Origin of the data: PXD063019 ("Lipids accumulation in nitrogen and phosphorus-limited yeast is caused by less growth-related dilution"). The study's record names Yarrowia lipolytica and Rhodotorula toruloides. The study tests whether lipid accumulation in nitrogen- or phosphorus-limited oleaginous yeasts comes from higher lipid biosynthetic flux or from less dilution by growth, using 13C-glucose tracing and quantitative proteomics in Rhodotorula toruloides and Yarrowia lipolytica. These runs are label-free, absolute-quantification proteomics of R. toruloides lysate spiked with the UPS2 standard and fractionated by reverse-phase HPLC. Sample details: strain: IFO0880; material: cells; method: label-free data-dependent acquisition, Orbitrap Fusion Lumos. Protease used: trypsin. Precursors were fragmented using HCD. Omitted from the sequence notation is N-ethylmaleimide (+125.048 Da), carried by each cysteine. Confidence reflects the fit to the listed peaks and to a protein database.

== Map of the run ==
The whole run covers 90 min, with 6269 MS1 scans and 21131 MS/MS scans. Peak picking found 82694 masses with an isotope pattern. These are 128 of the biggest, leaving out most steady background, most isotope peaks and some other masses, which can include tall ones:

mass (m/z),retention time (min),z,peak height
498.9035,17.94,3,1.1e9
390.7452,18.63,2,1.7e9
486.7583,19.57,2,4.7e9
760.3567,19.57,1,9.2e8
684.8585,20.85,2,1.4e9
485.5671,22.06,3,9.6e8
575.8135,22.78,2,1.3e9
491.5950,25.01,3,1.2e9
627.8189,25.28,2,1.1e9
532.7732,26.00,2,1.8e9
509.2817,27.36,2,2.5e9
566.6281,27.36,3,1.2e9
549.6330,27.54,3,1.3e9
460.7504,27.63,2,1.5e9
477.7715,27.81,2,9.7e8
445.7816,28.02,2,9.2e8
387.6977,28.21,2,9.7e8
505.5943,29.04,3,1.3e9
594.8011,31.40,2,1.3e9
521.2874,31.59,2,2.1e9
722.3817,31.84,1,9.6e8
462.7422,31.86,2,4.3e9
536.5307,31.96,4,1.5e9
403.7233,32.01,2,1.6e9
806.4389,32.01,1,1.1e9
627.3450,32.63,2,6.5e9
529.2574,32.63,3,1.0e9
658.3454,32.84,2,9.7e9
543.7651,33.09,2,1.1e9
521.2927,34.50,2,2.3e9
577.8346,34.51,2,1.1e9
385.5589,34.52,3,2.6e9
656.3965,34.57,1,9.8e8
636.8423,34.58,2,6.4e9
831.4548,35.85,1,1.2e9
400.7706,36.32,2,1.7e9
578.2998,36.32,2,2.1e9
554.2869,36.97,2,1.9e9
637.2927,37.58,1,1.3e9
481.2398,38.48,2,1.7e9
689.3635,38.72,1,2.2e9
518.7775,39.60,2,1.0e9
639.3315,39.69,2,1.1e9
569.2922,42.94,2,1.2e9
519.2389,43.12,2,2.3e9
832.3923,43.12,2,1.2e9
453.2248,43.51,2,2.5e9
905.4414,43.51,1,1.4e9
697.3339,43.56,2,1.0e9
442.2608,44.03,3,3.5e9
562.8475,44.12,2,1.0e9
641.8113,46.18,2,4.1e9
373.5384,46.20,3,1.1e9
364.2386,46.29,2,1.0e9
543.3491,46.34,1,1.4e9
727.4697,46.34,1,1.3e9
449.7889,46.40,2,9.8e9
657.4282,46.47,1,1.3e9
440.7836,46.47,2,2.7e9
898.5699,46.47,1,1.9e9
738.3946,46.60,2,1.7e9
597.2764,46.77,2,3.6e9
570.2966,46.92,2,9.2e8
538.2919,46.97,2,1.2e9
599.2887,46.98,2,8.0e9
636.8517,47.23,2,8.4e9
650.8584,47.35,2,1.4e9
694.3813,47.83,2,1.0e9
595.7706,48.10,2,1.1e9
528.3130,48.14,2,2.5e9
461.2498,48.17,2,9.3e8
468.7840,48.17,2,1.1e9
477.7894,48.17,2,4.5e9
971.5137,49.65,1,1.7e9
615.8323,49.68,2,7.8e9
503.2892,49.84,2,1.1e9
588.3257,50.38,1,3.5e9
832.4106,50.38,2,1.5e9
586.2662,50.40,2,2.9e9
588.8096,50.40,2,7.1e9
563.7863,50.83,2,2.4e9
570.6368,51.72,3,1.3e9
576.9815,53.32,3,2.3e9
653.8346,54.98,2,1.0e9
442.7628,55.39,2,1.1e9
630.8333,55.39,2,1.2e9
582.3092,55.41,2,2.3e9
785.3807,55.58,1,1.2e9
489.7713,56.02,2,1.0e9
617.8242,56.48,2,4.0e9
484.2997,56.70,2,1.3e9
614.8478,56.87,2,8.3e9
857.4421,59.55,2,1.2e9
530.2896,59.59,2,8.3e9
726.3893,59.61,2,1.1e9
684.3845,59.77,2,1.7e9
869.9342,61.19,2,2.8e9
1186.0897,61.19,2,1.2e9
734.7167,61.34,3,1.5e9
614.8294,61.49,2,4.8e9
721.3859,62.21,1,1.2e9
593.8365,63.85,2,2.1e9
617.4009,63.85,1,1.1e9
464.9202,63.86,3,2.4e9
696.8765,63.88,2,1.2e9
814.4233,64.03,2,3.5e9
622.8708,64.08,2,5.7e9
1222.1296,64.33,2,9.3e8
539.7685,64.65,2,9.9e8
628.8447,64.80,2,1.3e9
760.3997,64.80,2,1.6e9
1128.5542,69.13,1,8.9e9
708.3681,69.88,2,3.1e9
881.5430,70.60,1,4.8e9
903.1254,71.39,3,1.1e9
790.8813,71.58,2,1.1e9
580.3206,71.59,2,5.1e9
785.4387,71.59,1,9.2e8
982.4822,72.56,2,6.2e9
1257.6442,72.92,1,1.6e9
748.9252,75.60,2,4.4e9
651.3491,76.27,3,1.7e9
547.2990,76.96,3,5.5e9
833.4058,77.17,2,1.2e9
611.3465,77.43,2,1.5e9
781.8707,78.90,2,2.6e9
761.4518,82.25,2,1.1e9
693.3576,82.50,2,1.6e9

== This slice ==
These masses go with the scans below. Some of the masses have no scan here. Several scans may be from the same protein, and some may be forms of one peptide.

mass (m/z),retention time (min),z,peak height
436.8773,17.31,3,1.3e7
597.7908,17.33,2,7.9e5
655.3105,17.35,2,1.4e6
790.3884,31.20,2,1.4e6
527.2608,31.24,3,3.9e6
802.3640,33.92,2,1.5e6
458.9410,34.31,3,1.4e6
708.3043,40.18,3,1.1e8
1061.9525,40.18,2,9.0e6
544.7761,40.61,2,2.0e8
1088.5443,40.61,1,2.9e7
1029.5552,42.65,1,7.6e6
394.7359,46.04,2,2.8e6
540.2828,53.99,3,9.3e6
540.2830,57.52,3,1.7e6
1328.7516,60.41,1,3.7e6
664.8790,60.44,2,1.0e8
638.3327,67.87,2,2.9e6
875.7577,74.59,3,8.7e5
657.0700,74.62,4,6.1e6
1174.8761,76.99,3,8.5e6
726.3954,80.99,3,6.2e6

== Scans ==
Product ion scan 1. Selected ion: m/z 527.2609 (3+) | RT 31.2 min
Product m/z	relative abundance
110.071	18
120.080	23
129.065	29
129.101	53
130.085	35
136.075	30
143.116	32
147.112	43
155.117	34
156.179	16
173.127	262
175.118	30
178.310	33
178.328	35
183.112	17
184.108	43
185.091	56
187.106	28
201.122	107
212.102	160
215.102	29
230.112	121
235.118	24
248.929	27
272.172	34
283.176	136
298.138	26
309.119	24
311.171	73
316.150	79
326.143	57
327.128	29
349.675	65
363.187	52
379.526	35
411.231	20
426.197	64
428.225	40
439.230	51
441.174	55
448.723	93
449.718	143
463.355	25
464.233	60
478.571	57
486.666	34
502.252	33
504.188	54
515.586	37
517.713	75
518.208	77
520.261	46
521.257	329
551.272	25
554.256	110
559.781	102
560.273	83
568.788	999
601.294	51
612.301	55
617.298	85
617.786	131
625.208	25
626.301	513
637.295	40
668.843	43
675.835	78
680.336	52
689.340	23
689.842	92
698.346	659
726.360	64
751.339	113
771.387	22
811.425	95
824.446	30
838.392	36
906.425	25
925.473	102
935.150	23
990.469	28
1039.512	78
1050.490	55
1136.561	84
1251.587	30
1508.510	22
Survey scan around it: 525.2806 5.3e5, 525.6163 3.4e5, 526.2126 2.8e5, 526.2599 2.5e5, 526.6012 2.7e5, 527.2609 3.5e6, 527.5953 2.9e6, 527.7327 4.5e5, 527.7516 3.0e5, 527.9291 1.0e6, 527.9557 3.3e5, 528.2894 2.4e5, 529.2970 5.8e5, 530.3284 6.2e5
Peak assignments:
mz,ion
147.112,y1
363.187,y3
464.233,y4
601.294,y5
698.346,y6
349.675,y6^2+
811.425,y7
925.473,y8
1039.512,y9
520.261,y9^2+
1136.561,y10
568.788,y10^2+
1251.587,y11
626.301,y11^2+
675.835,y12^2+
726.360,y13^2+
129.065,b2
230.112,b3
129.101,y1-18
130.085,y1-17
680.336,y6-18
559.781,y10-18^2+
560.273,y10-17^2+
617.298,y11-18^2+
617.786,y11-17^2+
212.102,b3-18
311.171,b4-18
426.197,b5-18
637.295,b7-18
751.339,b8-18
521.257,parent-18^3+
173.127,int. TV-28
183.112,int. TV-18
187.106,int. VD-28
201.122,int. TV
215.102,int. VD
235.118,int. PH
298.138,int. TVD-18
316.150,int. TVD
326.143,int. PNN
327.128,int. DPN
439.230,int. PNNL
441.174,int. DPNN
110.071,immonium H
Candidate: GATVDPNNLPHTSEK, 99%

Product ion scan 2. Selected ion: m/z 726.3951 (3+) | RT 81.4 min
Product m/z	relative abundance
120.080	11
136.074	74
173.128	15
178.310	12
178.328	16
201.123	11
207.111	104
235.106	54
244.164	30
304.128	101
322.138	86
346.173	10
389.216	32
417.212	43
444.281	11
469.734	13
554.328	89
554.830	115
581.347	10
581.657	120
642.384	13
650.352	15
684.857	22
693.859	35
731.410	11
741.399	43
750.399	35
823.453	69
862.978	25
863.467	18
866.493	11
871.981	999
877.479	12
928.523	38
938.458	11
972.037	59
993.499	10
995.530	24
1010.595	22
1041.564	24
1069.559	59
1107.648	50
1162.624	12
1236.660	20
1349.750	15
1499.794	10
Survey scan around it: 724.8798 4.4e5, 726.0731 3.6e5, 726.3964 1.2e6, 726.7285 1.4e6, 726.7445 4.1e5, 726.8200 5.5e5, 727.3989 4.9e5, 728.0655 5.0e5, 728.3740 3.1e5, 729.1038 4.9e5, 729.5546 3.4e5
Peak assignments:
mz,ion
244.164,y2
444.281,y4
581.347,y5
866.493,y7
995.530,y8
1236.660,y10
1349.750,y11
823.453,y14^2+
871.981,y15^2+
928.523,y16^2+
972.037,y17^2+
235.106,b2
322.138,b3
1069.559,b10
862.978,y15-18^2+
863.467,y15-17^2+
304.128,b3-18
417.212,b4-18
207.111,a2
1041.564,a10
173.128,int. SL-28
201.123,int. SL
136.074,immonium Y
Candidate: AYSLPPAQIQLEWVHSLPK, 99%

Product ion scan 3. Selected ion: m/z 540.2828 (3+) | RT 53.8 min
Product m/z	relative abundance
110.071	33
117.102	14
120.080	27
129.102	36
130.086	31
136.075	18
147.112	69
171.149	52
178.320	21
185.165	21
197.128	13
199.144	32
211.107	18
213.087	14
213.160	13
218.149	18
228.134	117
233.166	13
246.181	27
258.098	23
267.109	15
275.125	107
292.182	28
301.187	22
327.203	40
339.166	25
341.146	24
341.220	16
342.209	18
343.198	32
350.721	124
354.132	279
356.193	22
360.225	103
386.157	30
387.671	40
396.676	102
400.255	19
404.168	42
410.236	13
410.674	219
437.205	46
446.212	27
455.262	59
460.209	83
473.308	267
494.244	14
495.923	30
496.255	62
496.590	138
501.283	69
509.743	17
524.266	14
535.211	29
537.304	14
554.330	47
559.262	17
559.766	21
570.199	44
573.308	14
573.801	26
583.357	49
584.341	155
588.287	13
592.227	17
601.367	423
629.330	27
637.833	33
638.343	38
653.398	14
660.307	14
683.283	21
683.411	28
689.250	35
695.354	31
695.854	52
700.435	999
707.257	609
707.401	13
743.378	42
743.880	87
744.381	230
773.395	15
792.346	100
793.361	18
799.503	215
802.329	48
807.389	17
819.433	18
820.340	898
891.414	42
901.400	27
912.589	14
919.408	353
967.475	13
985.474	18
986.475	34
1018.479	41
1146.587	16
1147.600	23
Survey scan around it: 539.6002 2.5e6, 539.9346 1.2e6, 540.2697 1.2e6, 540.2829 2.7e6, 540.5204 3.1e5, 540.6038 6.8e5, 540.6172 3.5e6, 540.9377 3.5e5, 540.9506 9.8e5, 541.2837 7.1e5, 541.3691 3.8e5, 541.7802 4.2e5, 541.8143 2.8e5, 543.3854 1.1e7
Peak assignments:
mz,ion
147.112,y1
246.181,y2
360.225,y3
473.308,y4
601.367,y5
301.187,y5^2+
700.435,y6
350.721,y6^2+
799.503,y7
400.255,y7^2+
912.589,y8
275.125,b2
404.168,b3
535.211,b4
592.227,b5
707.257,b6
354.132,b6^2+
820.340,b7
410.674,b7^2+
919.408,b8
460.209,b8^2+
1018.479,b9
509.743,b9^2+
129.102,y1-18
130.086,y1-17
343.198,y3-17
584.341,y5-17
683.411,y6-17
342.209,y6-17^2+
386.157,b3-18
689.250,b6-18
802.329,b7-18
901.400,b8-18
792.346,a7
891.414,a8
171.149,int. VV-28
185.165,int. LV-28
199.144,int. VV
213.160,int. LV
228.134,int. VQ
267.109,int. HE
327.203,int. VVQ
341.220,int. VQI
356.193,int. QIN
455.262,int. VQIN
110.071,immonium H
Candidate: HHEMGDLVVQINVK, 99%

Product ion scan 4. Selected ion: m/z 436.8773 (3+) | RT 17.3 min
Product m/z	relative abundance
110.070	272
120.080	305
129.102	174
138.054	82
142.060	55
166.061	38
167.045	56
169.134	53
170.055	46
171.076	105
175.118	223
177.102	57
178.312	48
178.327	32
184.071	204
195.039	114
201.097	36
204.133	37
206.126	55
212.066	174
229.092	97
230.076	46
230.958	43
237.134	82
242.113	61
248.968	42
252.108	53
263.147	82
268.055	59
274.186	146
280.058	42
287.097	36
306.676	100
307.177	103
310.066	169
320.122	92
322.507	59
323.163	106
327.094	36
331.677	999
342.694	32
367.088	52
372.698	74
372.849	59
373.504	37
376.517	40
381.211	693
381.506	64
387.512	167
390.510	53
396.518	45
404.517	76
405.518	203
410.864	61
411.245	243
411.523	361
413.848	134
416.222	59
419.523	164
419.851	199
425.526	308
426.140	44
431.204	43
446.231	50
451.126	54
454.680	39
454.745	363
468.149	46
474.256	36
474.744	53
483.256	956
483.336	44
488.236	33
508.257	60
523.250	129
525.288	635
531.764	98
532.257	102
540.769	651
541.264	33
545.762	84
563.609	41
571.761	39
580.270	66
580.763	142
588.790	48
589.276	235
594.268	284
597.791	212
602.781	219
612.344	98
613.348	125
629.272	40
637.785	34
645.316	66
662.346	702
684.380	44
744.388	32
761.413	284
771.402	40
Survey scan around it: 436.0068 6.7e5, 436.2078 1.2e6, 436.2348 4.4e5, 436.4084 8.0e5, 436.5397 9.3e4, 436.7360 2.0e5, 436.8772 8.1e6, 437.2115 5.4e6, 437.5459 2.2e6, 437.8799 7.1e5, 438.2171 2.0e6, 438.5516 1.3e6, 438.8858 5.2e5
Peak assignments:
mz,ion
175.118,y1
274.186,y2
411.245,y3
206.126,y3^2+
525.288,y4
263.147,y4^2+
662.346,y5
331.677,y5^2+
761.413,y6
381.211,y6^2+
454.745,y7^2+
483.256,y8^2+
322.507,y8^3+
540.769,y9^2+
597.791,y10^2+
229.092,b2
508.257,y4-17
645.316,y5-17
323.163,y5-17^2+
744.388,y6-17
372.698,y6-17^2+
446.231,y7-17^2+
474.744,y8-17^2+
531.764,y9-18^2+
532.257,y9-17^2+
588.790,y10-18^2+
589.276,y10-17^2+
212.066,b2-17
327.094,b3-17
629.272,b6-18
201.097,a2
431.204,parent-17^3+
230.076,int. ND
237.134,int. VH
252.108,int. HN
287.097,int. NDG
320.122,int. DGF
488.236,int. VHNH
110.070,immonium H
120.080,immonium F
Candidate: NNDGFVHNHVR, 99%

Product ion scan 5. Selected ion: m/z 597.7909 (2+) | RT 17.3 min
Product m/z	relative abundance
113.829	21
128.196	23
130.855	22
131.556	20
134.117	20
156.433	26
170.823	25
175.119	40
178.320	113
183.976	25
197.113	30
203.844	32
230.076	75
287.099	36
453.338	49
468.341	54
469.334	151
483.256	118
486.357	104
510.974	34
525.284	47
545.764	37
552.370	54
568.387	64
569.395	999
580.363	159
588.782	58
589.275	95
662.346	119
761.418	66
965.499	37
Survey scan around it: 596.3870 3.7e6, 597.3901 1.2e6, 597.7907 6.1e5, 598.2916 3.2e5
Against scan 4, the neutral mass is about 114.04 Da lighter. The two peak together, so the shorter may have broken off the longer in the ion source. The peaks in common include that scan's y1, y4, y5, y6 and y8^2+.
Peak assignments:
mz,ion
175.119,y1
525.284,y4
662.346,y5
761.418,y6
965.499,y8
483.256,y8^2+
230.076,b2
287.099,b3
588.782,parent-18^2+
589.275,parent-17^2+
Candidate: NDGFVHNHVR, 99%

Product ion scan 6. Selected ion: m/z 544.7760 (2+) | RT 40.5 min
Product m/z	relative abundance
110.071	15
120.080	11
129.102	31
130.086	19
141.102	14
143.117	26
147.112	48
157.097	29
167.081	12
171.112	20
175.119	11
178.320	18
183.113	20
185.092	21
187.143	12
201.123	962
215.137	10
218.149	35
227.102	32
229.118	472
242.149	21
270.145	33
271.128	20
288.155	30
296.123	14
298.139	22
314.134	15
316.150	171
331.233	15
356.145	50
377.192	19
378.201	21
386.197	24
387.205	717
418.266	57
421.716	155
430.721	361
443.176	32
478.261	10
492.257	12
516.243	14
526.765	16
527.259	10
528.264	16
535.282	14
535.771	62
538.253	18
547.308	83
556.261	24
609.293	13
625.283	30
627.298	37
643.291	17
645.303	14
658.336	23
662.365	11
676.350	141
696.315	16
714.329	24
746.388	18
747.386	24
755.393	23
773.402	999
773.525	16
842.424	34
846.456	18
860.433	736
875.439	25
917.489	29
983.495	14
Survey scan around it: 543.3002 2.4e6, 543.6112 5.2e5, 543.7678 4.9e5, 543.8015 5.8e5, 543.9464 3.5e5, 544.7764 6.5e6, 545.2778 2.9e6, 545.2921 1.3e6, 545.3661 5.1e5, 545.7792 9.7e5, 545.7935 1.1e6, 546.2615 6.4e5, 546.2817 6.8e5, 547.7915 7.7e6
Peak assignments:
mz,ion
147.112,y1
218.149,y2
331.233,y3
418.266,y4
547.308,y5
676.350,y6
773.402,y7
387.205,y7^2+
860.433,y8
430.721,y8^2+
229.118,b2
316.150,b3
129.102,y1-18
130.086,y1-17
658.336,y6-18
755.393,y7-18
378.201,y7-18^2+
842.424,y8-18
421.716,y8-18^2+
478.261,y9-18^2+
298.139,b3-18
201.123,a2
288.155,a3
535.771,parent-18^2+
157.097,int. SP-28
167.081,int. SP-18
185.092,int. SP
227.102,int. PE
296.123,int. SPE-18
314.134,int. SPE
356.145,int. PEE
443.176,int. SPEE
556.261,int. PEESL
627.298,int. PEESLA
Candidate: DLSPEESLAK, 99%

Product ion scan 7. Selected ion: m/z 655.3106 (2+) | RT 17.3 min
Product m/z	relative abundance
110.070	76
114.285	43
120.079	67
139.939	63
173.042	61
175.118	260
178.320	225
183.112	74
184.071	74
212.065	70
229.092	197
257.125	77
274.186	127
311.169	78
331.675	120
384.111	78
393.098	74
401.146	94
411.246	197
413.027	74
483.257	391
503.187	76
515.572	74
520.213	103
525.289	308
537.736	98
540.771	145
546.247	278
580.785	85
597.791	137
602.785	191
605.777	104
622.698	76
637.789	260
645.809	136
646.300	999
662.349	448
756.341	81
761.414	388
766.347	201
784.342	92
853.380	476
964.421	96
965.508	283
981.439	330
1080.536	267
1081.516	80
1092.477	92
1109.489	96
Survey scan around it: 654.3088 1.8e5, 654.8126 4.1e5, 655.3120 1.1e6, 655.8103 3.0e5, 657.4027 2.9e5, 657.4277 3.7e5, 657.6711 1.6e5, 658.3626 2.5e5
Peak assignments:
mz,ion
175.118,y1
274.186,y2
411.246,y3
525.289,y4
662.349,y5
331.675,y5^2+
761.414,y6
965.508,y8
483.257,y8^2+
1080.536,y9
540.771,y9^2+
597.791,y10^2+
229.092,b2
401.146,b4
784.342,b7
212.065,b2-17
384.111,b4-17
756.341,a7
645.809,parent-18^2+
646.300,parent-17^2+
110.070,immonium H
120.079,immonium F
Candidate: NNDGFVHNHVR as its M+1 isotope, 99%

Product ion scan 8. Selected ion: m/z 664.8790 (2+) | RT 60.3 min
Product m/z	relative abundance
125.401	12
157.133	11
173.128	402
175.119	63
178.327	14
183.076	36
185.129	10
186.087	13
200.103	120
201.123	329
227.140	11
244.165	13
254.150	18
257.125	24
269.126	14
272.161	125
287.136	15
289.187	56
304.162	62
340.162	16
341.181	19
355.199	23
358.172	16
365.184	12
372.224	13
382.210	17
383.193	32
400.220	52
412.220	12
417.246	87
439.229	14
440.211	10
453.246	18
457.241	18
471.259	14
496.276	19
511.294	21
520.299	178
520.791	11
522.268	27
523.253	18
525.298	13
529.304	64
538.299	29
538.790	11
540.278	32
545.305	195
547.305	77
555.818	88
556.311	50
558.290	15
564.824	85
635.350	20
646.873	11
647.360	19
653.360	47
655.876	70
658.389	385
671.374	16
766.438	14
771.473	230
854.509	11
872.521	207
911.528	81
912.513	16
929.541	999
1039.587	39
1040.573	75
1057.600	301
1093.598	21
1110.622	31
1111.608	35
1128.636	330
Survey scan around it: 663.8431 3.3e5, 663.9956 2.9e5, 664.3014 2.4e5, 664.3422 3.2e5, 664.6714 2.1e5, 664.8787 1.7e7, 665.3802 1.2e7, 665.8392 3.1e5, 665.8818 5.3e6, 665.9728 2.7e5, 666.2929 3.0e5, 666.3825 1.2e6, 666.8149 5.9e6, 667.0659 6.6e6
Peak assignments:
mz,ion
175.119,y1
304.162,y2
417.246,y3
545.305,y4
658.389,y5
771.473,y6
872.521,y7
929.541,y8
1057.600,y9
529.304,y9^2+
1128.636,y10
564.824,y10^2+
201.123,b2
272.161,b3
400.220,b4
457.241,b5
558.290,b6
671.374,b7
912.513,b9
287.136,y2-17
854.509,y7-18
911.528,y8-18
1039.587,y9-18
1040.573,y9-17
520.299,y9-18^2+
520.791,y9-17^2+
1110.622,y10-18
1111.608,y10-17
555.818,y10-18^2+
556.311,y10-17^2+
254.150,b3-18
382.210,b4-18
383.193,b4-17
439.229,b5-18
440.211,b5-17
540.278,b6-18
653.360,b7-18
173.128,a2
244.165,a3
372.224,a4
655.876,parent-18^2+
157.133,int. LA-28
185.129,int. LA
186.087,int. QG
200.103,int. AQ
257.125,int. AQG
358.172,int. AQGT
Candidate: SLAQGTIIQLER, 99%

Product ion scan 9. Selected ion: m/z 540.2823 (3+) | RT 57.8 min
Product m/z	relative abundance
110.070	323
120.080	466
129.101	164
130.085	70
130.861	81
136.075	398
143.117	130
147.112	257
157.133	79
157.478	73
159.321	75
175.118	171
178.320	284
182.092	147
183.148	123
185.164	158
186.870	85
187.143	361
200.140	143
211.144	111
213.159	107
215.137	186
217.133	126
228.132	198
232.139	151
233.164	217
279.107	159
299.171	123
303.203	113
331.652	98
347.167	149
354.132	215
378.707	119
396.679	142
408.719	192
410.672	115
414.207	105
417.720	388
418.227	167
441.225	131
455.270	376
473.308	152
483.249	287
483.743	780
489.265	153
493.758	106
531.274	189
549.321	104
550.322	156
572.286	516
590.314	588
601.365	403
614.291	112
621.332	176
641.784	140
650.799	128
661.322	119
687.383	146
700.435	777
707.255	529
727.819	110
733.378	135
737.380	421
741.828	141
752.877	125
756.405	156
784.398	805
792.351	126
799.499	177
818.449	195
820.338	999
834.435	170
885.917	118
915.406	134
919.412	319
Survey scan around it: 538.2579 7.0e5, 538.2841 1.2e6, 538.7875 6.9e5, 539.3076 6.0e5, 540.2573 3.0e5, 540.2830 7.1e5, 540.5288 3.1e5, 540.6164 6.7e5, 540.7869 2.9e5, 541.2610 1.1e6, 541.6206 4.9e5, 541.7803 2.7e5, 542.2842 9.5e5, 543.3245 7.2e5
The same precursor as scan 3, but 4 min later. The peaks in common include scan 3's b7, b7^2+, b8, y1, y4, y5, y6 and y7.
Peak assignments:
mz,ion
147.112,y1
473.308,y4
601.365,y5
700.435,y6
799.499,y7
707.255,b6
354.132,b6^2+
820.338,b7
410.672,b7^2+
919.412,b8
129.101,y1-18
130.085,y1-17
110.070,immonium H
Candidate: HHEMGDLVVQINVK, 90%

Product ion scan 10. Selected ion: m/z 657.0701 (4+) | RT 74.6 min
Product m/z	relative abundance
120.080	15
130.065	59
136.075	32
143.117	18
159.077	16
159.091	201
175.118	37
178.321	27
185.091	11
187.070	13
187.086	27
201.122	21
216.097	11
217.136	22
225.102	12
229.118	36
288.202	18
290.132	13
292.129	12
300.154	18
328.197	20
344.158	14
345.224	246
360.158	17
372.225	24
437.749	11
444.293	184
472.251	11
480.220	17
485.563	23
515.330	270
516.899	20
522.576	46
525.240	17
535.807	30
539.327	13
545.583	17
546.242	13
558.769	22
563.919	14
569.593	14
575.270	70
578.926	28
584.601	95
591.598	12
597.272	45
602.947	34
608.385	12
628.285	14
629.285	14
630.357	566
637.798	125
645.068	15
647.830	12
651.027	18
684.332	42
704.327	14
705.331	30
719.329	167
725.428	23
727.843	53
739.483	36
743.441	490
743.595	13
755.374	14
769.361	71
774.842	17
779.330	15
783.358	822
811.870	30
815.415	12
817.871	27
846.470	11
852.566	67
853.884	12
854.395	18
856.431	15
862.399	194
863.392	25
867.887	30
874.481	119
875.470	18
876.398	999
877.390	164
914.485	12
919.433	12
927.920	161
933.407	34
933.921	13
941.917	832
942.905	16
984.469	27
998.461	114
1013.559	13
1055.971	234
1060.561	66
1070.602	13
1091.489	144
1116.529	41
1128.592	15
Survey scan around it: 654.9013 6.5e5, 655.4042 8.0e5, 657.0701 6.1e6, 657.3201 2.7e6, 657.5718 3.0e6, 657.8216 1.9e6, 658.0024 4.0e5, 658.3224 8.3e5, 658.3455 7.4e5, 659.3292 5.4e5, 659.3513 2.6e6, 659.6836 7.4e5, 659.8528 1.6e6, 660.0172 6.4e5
Peak assignments:
mz,ion
175.118,y1
288.202,y2
345.224,y3
444.293,y4
515.330,y5
630.357,y6
743.441,y7
372.225,y7^2+
874.481,y8
437.749,y8^2+
1060.561,y9
216.097,b2
779.330,b6
525.240,b8^2+
637.798,b10^2+
719.329,b11^2+
783.358,b12^2+
522.576,b12^3+
876.398,b13^2+
584.601,b13^3+
941.917,b14^2+
628.285,b14^3+
998.461,b15^2+
1055.971,b16^2+
1091.489,b17^2+
328.197,y3-17
725.428,y7-18
629.285,b10-17^2+
774.842,b12-17^2+
867.887,b13-17^2+
933.407,b14-17^2+
159.077,int. DA-28
187.070,int. DA
201.122,int. LD-28
229.118,int. LD
292.129,int. QY
300.154,int. LDA
360.158,int. MLD
546.242,int. WMLD
136.075,immonium Y
159.091,immonium W
Candidate: TNEYRDRNPQYQWMLDAVGLR, 99%

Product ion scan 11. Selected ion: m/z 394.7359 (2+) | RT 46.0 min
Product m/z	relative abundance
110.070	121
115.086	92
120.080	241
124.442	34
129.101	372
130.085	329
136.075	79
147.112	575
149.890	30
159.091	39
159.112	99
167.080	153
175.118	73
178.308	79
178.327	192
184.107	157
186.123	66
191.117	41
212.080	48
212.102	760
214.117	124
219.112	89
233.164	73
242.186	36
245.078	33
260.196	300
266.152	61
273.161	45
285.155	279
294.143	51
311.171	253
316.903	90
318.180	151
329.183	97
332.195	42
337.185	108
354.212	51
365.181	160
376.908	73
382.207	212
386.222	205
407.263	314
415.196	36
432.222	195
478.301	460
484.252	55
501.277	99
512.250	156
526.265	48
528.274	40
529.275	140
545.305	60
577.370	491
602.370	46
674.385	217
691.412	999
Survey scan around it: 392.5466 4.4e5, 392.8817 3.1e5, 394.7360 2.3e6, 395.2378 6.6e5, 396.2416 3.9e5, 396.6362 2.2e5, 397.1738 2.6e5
Peak assignments:
mz,ion
147.112,y1
260.196,y2
407.263,y3
478.301,y4
577.370,y5
691.412,y6
212.102,b2
311.171,b3
382.207,b4
529.275,b5
129.101,y1-18
130.085,y1-17
242.186,y2-18
674.385,y6-17
294.143,b3-17
365.181,b4-17
512.250,b5-17
184.107,a2
354.212,a4
501.277,a5
386.222,parent-17^2+
186.123,int. NV-28
191.117,int. AF-28
214.117,int. NV
219.112,int. AF
285.155,int. NVA
318.180,int. VAF
332.195,int. AFL
432.222,int. NVAF
120.080,immonium F
Candidate: PNVAFLK, 99%

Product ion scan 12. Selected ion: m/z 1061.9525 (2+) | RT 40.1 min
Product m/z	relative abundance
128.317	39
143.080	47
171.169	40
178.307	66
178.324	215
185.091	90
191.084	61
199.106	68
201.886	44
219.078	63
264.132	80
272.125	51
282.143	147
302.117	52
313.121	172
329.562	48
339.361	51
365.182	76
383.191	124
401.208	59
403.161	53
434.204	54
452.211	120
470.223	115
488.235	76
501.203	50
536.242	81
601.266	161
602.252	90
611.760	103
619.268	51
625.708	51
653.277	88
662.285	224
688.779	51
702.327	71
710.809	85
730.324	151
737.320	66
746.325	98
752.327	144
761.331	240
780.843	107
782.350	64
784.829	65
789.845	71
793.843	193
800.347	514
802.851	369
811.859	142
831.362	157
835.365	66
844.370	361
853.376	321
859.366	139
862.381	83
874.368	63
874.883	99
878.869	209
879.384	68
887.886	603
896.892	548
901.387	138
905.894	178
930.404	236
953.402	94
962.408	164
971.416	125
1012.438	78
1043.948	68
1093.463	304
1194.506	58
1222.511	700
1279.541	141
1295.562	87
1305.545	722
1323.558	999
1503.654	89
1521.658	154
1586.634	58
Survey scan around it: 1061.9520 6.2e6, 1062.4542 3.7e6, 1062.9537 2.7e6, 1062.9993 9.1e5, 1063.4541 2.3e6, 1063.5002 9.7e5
Peak assignments:
mz,ion
313.121,y2
501.203,y4
602.252,y5
800.347,y7
901.387,y8
536.242,b5
730.324,b7
859.366,b8
930.404,b9
1093.463,b10
1222.511,b11
611.760,b11^2+
1323.558,b12
662.285,b12^2+
710.809,b13^2+
1521.658,b14
761.331,b14^2+
811.859,b15^2+
862.381,b16^2+
905.894,b17^2+
971.416,b18^2+
1305.545,b12-18
653.277,b12-18^2+
1503.654,b14-18
752.327,b14-18^2+
802.851,b15-18^2+
853.376,b16-18^2+
896.892,b17-18^2+
962.408,b18-18^2+
702.327,a7
1295.562,a12
185.091,int. SP
191.084,int. SM-28
199.106,int. TP
219.078,int. SM
488.235,int. PTTTS
Candidate: VDSPHGHEAYETPTTTSMY, 99%

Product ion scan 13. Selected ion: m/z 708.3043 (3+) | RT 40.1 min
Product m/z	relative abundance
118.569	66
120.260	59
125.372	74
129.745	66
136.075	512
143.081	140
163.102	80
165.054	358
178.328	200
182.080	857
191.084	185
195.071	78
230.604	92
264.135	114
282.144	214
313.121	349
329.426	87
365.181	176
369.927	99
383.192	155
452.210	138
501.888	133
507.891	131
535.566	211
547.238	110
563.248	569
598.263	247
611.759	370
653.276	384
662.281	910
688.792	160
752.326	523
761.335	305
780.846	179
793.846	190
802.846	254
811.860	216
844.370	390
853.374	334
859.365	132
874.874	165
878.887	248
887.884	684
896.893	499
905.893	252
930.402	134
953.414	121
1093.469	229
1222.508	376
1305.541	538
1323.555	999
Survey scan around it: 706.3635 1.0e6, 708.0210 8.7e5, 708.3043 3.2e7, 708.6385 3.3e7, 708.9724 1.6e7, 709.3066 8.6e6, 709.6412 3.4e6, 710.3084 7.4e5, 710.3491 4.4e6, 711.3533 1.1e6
Same neutral mass as scan 12, in a different charge state and at about the same time. The peaks in common include scan 12's b11, b11^2+, b12, b12^2+, b14^2+, b15^2+, b17^2+ and y2.
Peak assignments:
mz,ion
182.080,y1
313.121,y2
859.365,b8
930.402,b9
1093.469,b10
547.238,b10^2+
1222.508,b11
611.759,b11^2+
1323.555,b12
662.281,b12^2+
761.335,b14^2+
811.860,b15^2+
905.893,b17^2+
1305.541,b12-18
653.276,b12-18^2+
752.326,b14-18^2+
802.846,b15-18^2+
853.374,b16-18^2+
896.893,b17-18^2+
136.075,immonium Y
Candidate: VDSPHGHEAYETPTTTSMY, 99%

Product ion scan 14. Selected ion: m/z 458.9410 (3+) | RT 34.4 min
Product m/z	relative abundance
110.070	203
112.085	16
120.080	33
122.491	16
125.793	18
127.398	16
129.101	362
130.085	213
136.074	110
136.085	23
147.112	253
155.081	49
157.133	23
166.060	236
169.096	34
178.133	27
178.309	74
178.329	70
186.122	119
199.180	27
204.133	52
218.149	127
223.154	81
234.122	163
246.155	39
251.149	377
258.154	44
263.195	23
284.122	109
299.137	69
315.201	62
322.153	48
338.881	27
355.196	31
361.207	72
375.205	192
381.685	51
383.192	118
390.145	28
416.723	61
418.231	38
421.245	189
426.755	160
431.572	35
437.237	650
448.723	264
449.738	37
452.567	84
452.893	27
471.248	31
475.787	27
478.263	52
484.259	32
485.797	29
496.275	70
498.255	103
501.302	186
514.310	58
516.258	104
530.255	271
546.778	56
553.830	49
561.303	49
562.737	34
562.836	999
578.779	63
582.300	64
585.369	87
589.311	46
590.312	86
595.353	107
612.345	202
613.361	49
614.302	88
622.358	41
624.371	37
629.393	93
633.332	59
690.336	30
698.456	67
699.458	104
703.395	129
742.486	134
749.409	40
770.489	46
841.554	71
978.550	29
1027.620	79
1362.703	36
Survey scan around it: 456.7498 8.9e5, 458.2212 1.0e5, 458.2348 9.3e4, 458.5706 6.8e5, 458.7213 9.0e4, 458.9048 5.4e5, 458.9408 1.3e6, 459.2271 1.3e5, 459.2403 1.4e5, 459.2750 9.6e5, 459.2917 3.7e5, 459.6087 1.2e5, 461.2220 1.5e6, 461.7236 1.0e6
Peak assignments:
mz,ion
147.112,y1
501.302,y5
629.393,y6
315.201,y6^2+
742.486,y7
841.554,y8
485.797,y9^2+
1027.620,y10
514.310,y10^2+
562.836,y11^2+
421.245,y12^3+
251.149,b2
633.332,b6
129.101,y1-18
130.085,y1-17
553.830,y11-18^2+
622.358,y12-18^2+
516.258,b5-18
223.154,a2
284.122,int. PGE
355.196,int. PGSI
383.192,int. PGEV
496.275,int. PGEVI
624.371,int. PGEVIK
110.070,immonium H
Candidate: IHPGEVIKPGSIK, 99%

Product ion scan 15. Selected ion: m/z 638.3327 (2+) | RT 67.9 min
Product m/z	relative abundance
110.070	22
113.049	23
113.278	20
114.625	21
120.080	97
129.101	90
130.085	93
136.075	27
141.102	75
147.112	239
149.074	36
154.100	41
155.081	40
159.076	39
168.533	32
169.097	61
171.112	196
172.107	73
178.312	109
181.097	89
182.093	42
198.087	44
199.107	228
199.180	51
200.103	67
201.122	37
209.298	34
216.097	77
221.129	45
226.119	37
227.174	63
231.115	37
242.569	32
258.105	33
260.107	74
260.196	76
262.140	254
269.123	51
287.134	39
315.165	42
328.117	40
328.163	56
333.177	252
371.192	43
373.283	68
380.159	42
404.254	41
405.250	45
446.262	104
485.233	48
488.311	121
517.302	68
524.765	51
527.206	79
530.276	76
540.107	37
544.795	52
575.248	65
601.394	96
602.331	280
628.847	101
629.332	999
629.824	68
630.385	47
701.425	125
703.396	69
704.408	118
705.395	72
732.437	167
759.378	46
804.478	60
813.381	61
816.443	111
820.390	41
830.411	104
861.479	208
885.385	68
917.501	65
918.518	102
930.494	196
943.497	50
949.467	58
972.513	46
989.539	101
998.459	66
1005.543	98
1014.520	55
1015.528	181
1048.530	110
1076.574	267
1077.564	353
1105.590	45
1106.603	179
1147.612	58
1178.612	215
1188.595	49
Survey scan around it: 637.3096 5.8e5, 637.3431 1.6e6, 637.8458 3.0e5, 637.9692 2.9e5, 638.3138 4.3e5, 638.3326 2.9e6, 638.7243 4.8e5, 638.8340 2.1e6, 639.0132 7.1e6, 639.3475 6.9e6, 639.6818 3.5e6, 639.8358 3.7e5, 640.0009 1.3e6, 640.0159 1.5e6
Peak assignments:
mz,ion
147.112,y1
260.196,y2
373.283,y3
488.311,y4
601.394,y5
732.437,y6
861.479,y7
989.539,y8
1076.574,y9
1147.612,y10
200.103,b2
287.134,b3
130.085,y1-17
972.513,y8-17
530.276,y9-17^2+
182.093,b2-18
269.123,b3-18
527.206,b5-17
885.385,b8-18
998.459,b9-18
172.107,a2
629.332,parent-18^2+
629.824,parent-17^2+
Candidate: QASQEMLDLLK, 99%

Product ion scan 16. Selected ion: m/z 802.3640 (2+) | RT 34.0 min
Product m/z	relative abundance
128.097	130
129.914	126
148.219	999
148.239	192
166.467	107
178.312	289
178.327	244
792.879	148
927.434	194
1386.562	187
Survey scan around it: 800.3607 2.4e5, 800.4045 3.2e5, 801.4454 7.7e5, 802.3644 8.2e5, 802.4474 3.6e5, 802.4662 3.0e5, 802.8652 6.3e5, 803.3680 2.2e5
Peak assignments:
mz,ion
927.434,y9
1386.562,b13
Candidate: YGEQQASSLYGDSAK, 60%

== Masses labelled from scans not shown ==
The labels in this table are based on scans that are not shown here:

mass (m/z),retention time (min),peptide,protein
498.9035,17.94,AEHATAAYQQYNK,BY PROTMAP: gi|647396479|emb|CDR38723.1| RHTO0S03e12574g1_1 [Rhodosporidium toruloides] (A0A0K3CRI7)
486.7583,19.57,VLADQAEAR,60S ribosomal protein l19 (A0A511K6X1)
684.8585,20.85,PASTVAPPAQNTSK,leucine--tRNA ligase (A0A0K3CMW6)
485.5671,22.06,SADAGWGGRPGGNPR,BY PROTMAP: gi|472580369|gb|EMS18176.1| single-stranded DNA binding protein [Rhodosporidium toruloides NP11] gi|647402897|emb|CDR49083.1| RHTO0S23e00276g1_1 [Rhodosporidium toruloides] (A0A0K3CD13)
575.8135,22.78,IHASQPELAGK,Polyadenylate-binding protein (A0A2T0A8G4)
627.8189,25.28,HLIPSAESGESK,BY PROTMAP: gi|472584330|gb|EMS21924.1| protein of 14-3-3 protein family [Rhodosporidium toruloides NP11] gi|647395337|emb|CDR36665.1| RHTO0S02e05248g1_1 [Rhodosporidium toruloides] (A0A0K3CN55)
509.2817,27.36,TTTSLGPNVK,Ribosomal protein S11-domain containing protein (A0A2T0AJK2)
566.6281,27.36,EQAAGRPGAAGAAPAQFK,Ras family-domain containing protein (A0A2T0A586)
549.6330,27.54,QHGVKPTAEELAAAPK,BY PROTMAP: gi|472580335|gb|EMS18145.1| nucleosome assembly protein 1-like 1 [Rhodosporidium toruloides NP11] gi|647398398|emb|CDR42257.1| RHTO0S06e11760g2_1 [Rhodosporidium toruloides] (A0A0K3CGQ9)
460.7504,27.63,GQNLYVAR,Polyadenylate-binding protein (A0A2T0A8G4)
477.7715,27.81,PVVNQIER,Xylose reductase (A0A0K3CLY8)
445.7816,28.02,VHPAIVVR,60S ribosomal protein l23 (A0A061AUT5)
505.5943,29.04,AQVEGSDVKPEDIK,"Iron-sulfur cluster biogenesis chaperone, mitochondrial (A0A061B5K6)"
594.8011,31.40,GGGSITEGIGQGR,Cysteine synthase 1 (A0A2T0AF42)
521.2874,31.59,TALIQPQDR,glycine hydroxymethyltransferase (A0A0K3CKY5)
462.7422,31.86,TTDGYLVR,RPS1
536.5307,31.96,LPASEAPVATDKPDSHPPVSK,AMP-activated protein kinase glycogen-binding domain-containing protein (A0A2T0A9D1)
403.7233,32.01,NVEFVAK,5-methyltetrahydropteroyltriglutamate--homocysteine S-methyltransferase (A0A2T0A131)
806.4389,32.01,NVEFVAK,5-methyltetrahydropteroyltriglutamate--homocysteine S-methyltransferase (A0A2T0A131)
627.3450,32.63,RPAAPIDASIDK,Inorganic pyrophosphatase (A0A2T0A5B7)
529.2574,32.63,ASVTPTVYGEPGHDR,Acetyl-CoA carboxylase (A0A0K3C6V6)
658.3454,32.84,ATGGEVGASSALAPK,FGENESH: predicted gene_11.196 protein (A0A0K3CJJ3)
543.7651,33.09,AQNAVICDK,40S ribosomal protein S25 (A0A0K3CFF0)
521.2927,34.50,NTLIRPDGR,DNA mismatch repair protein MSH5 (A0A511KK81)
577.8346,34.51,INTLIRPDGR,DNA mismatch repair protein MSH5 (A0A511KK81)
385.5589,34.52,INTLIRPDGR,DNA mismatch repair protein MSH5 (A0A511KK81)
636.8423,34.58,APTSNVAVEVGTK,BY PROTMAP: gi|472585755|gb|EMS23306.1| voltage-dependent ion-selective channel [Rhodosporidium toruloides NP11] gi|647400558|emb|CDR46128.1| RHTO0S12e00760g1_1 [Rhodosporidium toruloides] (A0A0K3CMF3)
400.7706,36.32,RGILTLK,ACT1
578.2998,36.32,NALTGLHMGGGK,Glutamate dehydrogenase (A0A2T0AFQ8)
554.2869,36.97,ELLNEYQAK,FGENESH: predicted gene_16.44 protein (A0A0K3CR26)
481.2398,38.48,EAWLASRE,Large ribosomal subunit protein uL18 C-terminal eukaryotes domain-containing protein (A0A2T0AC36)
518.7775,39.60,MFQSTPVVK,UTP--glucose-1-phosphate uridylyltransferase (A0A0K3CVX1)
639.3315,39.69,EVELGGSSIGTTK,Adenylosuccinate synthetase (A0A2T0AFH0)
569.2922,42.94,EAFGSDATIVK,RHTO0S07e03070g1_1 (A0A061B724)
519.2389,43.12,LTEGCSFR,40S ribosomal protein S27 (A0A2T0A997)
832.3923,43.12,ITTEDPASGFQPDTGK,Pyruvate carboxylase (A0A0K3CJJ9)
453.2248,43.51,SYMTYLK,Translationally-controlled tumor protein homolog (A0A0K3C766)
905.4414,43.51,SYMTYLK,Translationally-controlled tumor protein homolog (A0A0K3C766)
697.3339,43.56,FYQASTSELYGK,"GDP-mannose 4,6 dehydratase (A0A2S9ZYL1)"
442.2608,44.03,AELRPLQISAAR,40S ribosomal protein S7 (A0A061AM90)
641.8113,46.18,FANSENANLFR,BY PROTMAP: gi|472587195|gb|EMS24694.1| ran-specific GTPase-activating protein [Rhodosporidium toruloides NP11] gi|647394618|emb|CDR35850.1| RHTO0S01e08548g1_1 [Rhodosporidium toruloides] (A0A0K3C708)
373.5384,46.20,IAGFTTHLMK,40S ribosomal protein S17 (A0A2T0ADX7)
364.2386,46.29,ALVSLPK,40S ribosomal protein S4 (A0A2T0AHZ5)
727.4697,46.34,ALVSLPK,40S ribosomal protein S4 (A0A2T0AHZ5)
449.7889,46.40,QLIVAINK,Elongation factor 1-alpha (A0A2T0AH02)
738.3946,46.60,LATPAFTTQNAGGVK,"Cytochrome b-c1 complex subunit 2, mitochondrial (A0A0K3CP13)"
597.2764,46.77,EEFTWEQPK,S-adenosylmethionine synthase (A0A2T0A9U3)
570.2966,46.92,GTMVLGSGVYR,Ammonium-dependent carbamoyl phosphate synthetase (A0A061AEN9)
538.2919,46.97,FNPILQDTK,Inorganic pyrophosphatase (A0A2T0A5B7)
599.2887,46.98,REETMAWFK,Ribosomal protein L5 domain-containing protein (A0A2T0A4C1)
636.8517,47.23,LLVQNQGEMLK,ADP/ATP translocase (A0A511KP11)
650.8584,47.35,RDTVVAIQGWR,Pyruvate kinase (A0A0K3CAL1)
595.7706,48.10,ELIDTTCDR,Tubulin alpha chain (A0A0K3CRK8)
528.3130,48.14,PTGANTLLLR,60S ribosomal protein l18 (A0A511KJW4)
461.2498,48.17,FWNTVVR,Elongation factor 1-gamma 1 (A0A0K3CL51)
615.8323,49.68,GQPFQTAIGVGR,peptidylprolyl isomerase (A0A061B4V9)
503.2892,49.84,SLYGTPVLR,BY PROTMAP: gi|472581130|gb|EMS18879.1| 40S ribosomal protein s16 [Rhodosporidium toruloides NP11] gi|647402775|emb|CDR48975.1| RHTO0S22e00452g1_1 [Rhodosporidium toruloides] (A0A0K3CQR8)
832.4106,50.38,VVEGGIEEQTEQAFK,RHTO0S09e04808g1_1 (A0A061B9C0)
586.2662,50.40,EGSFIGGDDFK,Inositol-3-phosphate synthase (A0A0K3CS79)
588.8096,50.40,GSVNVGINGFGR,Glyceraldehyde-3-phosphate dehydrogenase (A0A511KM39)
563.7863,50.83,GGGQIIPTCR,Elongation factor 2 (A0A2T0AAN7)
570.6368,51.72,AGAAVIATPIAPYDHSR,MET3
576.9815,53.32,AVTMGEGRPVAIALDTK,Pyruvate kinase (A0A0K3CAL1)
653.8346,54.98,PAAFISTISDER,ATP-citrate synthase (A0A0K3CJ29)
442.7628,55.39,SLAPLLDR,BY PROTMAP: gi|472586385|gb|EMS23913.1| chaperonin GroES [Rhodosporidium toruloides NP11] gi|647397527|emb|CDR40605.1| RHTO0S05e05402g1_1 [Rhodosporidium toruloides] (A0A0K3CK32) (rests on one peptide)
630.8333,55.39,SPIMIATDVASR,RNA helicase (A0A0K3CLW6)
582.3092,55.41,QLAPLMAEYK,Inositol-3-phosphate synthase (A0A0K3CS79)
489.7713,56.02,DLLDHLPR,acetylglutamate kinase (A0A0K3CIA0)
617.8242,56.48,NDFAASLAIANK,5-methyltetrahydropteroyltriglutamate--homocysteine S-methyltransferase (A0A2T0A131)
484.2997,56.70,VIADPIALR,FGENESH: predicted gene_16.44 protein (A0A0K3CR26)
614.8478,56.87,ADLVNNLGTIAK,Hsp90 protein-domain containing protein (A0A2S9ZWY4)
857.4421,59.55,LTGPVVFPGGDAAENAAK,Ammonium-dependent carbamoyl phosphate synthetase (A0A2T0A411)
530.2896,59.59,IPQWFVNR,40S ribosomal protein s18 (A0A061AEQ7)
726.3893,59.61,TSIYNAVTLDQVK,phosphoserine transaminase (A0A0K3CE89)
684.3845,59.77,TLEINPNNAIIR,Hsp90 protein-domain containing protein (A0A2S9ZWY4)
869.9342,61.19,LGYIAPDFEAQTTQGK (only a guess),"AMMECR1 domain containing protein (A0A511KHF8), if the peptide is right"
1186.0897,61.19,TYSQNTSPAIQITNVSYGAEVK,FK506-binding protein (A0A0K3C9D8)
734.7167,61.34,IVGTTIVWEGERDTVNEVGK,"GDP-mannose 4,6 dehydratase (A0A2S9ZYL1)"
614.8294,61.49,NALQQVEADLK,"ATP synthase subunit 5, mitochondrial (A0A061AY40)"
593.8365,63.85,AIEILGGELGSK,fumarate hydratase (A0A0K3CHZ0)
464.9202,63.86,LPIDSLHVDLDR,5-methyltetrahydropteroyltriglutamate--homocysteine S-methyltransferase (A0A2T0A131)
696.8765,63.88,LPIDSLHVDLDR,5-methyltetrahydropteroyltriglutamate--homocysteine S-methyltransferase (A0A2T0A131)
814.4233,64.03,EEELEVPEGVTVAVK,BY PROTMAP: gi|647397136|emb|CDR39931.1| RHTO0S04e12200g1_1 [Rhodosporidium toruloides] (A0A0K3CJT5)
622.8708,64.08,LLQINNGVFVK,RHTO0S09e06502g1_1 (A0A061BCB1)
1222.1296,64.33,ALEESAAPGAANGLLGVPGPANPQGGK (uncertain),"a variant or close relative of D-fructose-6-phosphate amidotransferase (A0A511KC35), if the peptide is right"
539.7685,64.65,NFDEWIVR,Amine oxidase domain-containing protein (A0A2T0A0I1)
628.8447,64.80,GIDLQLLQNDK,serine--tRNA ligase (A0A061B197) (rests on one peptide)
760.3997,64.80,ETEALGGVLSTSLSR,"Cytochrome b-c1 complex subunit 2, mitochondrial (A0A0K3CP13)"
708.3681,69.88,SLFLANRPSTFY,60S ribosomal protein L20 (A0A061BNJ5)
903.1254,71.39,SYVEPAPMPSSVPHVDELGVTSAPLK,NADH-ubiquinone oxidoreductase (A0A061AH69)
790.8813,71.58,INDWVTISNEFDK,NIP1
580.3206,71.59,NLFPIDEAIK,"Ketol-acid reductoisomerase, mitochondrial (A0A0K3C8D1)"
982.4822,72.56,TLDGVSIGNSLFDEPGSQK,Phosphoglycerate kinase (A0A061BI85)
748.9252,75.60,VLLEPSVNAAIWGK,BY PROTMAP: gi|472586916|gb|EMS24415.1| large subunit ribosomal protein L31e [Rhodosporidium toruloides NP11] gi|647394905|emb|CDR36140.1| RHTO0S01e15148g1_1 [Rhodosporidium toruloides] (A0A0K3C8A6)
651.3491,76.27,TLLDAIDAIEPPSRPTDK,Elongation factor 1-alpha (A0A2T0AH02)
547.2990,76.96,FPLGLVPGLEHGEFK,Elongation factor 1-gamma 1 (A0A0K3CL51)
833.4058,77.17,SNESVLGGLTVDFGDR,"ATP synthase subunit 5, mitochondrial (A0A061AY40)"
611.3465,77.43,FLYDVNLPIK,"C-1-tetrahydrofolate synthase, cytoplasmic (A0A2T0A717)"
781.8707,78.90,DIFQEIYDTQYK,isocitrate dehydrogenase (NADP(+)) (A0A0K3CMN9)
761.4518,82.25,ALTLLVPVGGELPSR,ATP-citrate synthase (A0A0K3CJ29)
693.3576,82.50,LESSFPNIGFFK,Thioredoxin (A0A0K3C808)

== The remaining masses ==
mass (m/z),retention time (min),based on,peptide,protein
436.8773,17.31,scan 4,NNDGFVHNHVR,Serine/threonine-protein phosphatase (A0A061B287)
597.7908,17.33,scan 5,NDGFVHNHVR,Serine/threonine-protein phosphatase (A0A061B287)
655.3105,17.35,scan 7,NNDGFVHNHVR as its M+1 isotope,Serine/threonine-protein phosphatase (A0A061B287)
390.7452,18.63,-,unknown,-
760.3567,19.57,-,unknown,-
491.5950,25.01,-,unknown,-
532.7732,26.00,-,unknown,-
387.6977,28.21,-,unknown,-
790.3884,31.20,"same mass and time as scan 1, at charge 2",GATVDPNNLPHTSEK,Carbohydrate-binding module family 13 protein (A0A0K3CJL6)
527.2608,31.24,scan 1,GATVDPNNLPHTSEK,Carbohydrate-binding module family 13 protein (A0A0K3CJL6)
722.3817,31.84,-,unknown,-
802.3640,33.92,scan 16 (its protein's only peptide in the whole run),YGEQQASSLYGDSAK (uncertain),"Proteophosphoglycan ppg4 (A0A0K3CN19), if the peptide is right (rests on one peptide)"
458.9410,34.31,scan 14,IHPGEVIKPGSIK,BY PROTMAP: gi|472586413|gb|EMS23941.1| DnaJ family protein [Rhodosporidium toruloides NP11] gi|647397499|emb|CDR40547.1| RHTO0S05e04764g1_1 [Rhodosporidium toruloides] (A0A0K3CG62)
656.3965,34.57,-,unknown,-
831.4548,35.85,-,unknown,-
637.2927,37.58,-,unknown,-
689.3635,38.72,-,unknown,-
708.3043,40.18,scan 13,VDSPHGHEAYETPTTTSMY,glutamate--tRNA ligase (A0A0K3CNL8)
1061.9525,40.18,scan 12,VDSPHGHEAYETPTTTSMY,glutamate--tRNA ligase (A0A0K3CNL8)
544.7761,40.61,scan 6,DLSPEESLAK,glutamate--tRNA ligase (A0A0K3CNL8)
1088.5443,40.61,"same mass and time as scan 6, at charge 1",DLSPEESLAK,glutamate--tRNA ligase (A0A0K3CNL8)
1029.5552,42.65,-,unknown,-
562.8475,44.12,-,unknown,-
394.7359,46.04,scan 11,PNVAFLK,Serine/threonine-protein phosphatase (A0A061B287)
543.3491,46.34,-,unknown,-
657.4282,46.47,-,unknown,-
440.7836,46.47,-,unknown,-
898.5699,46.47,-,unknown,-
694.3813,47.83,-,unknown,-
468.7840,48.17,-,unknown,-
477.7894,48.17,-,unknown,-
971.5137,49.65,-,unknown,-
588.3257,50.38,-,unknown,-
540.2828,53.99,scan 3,HHEMGDLVVQINVK,BY PROTMAP: gi|472586413|gb|EMS23941.1| DnaJ family protein [Rhodosporidium toruloides NP11] gi|647397499|emb|CDR40547.1| RHTO0S05e04764g1_1 [Rhodosporidium toruloides] (A0A0K3CG62)
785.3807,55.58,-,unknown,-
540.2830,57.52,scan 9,HHEMGDLVVQINVK,BY PROTMAP: gi|472586413|gb|EMS23941.1| DnaJ family protein [Rhodosporidium toruloides NP11] gi|647397499|emb|CDR40547.1| RHTO0S05e04764g1_1 [Rhodosporidium toruloides] (A0A0K3CG62)
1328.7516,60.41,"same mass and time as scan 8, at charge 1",SLAQGTIIQLER,glutamate--tRNA ligase (A0A0K3CNL8)
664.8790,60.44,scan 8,SLAQGTIIQLER,glutamate--tRNA ligase (A0A0K3CNL8)
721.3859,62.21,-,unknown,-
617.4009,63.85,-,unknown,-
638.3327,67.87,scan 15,QASQEMLDLLK,Phosphomannomutase (A0A061ANC2)
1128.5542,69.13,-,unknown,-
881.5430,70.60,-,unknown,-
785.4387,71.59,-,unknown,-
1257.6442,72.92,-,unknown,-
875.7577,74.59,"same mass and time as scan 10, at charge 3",TNEYRDRNPQYQWMLDAVGLR,glutamate--tRNA ligase (A0A0K3CNL8)
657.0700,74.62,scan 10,TNEYRDRNPQYQWMLDAVGLR,glutamate--tRNA ligase (A0A0K3CNL8)
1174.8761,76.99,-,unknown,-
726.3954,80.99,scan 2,AYSLPPAQIQLEWVHSLPK,glutamate--tRNA ligase (A0A0K3CNL8)

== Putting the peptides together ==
- Scans 2, 6, 8, 10, 12 and 13: 5 peptides of glutamate--tRNA ligase (FGENESH: predicted gene_13.274, A0A0K3CNL8). These scans cover residues 26-44, 332-341, 415-435, 694-705 and 810-828 of its 835 residues.
- Scans 3, 9 and 14: 2 peptides of BY PROTMAP: gi|472586413|gb|EMS23941.1| DnaJ family protein [Rhodosporidium toruloides NP11] gi|647397499|emb|CDR40547.1| RHTO0S05e04764g1_1 [Rhodosporidium toruloides] (FGENESH: predicted gene_6.345, A0A0K3CG62). These scans cover residues 296-308 and 320-333 of its 410 residues.
- Scans 4, 5, 7 and 11: 3 peptides of Serine/threonine-protein phosphatase (RHTO0S_06e06348g, A0A061B287). These scans cover residues 74-80 and 277-287 of its 692 residues.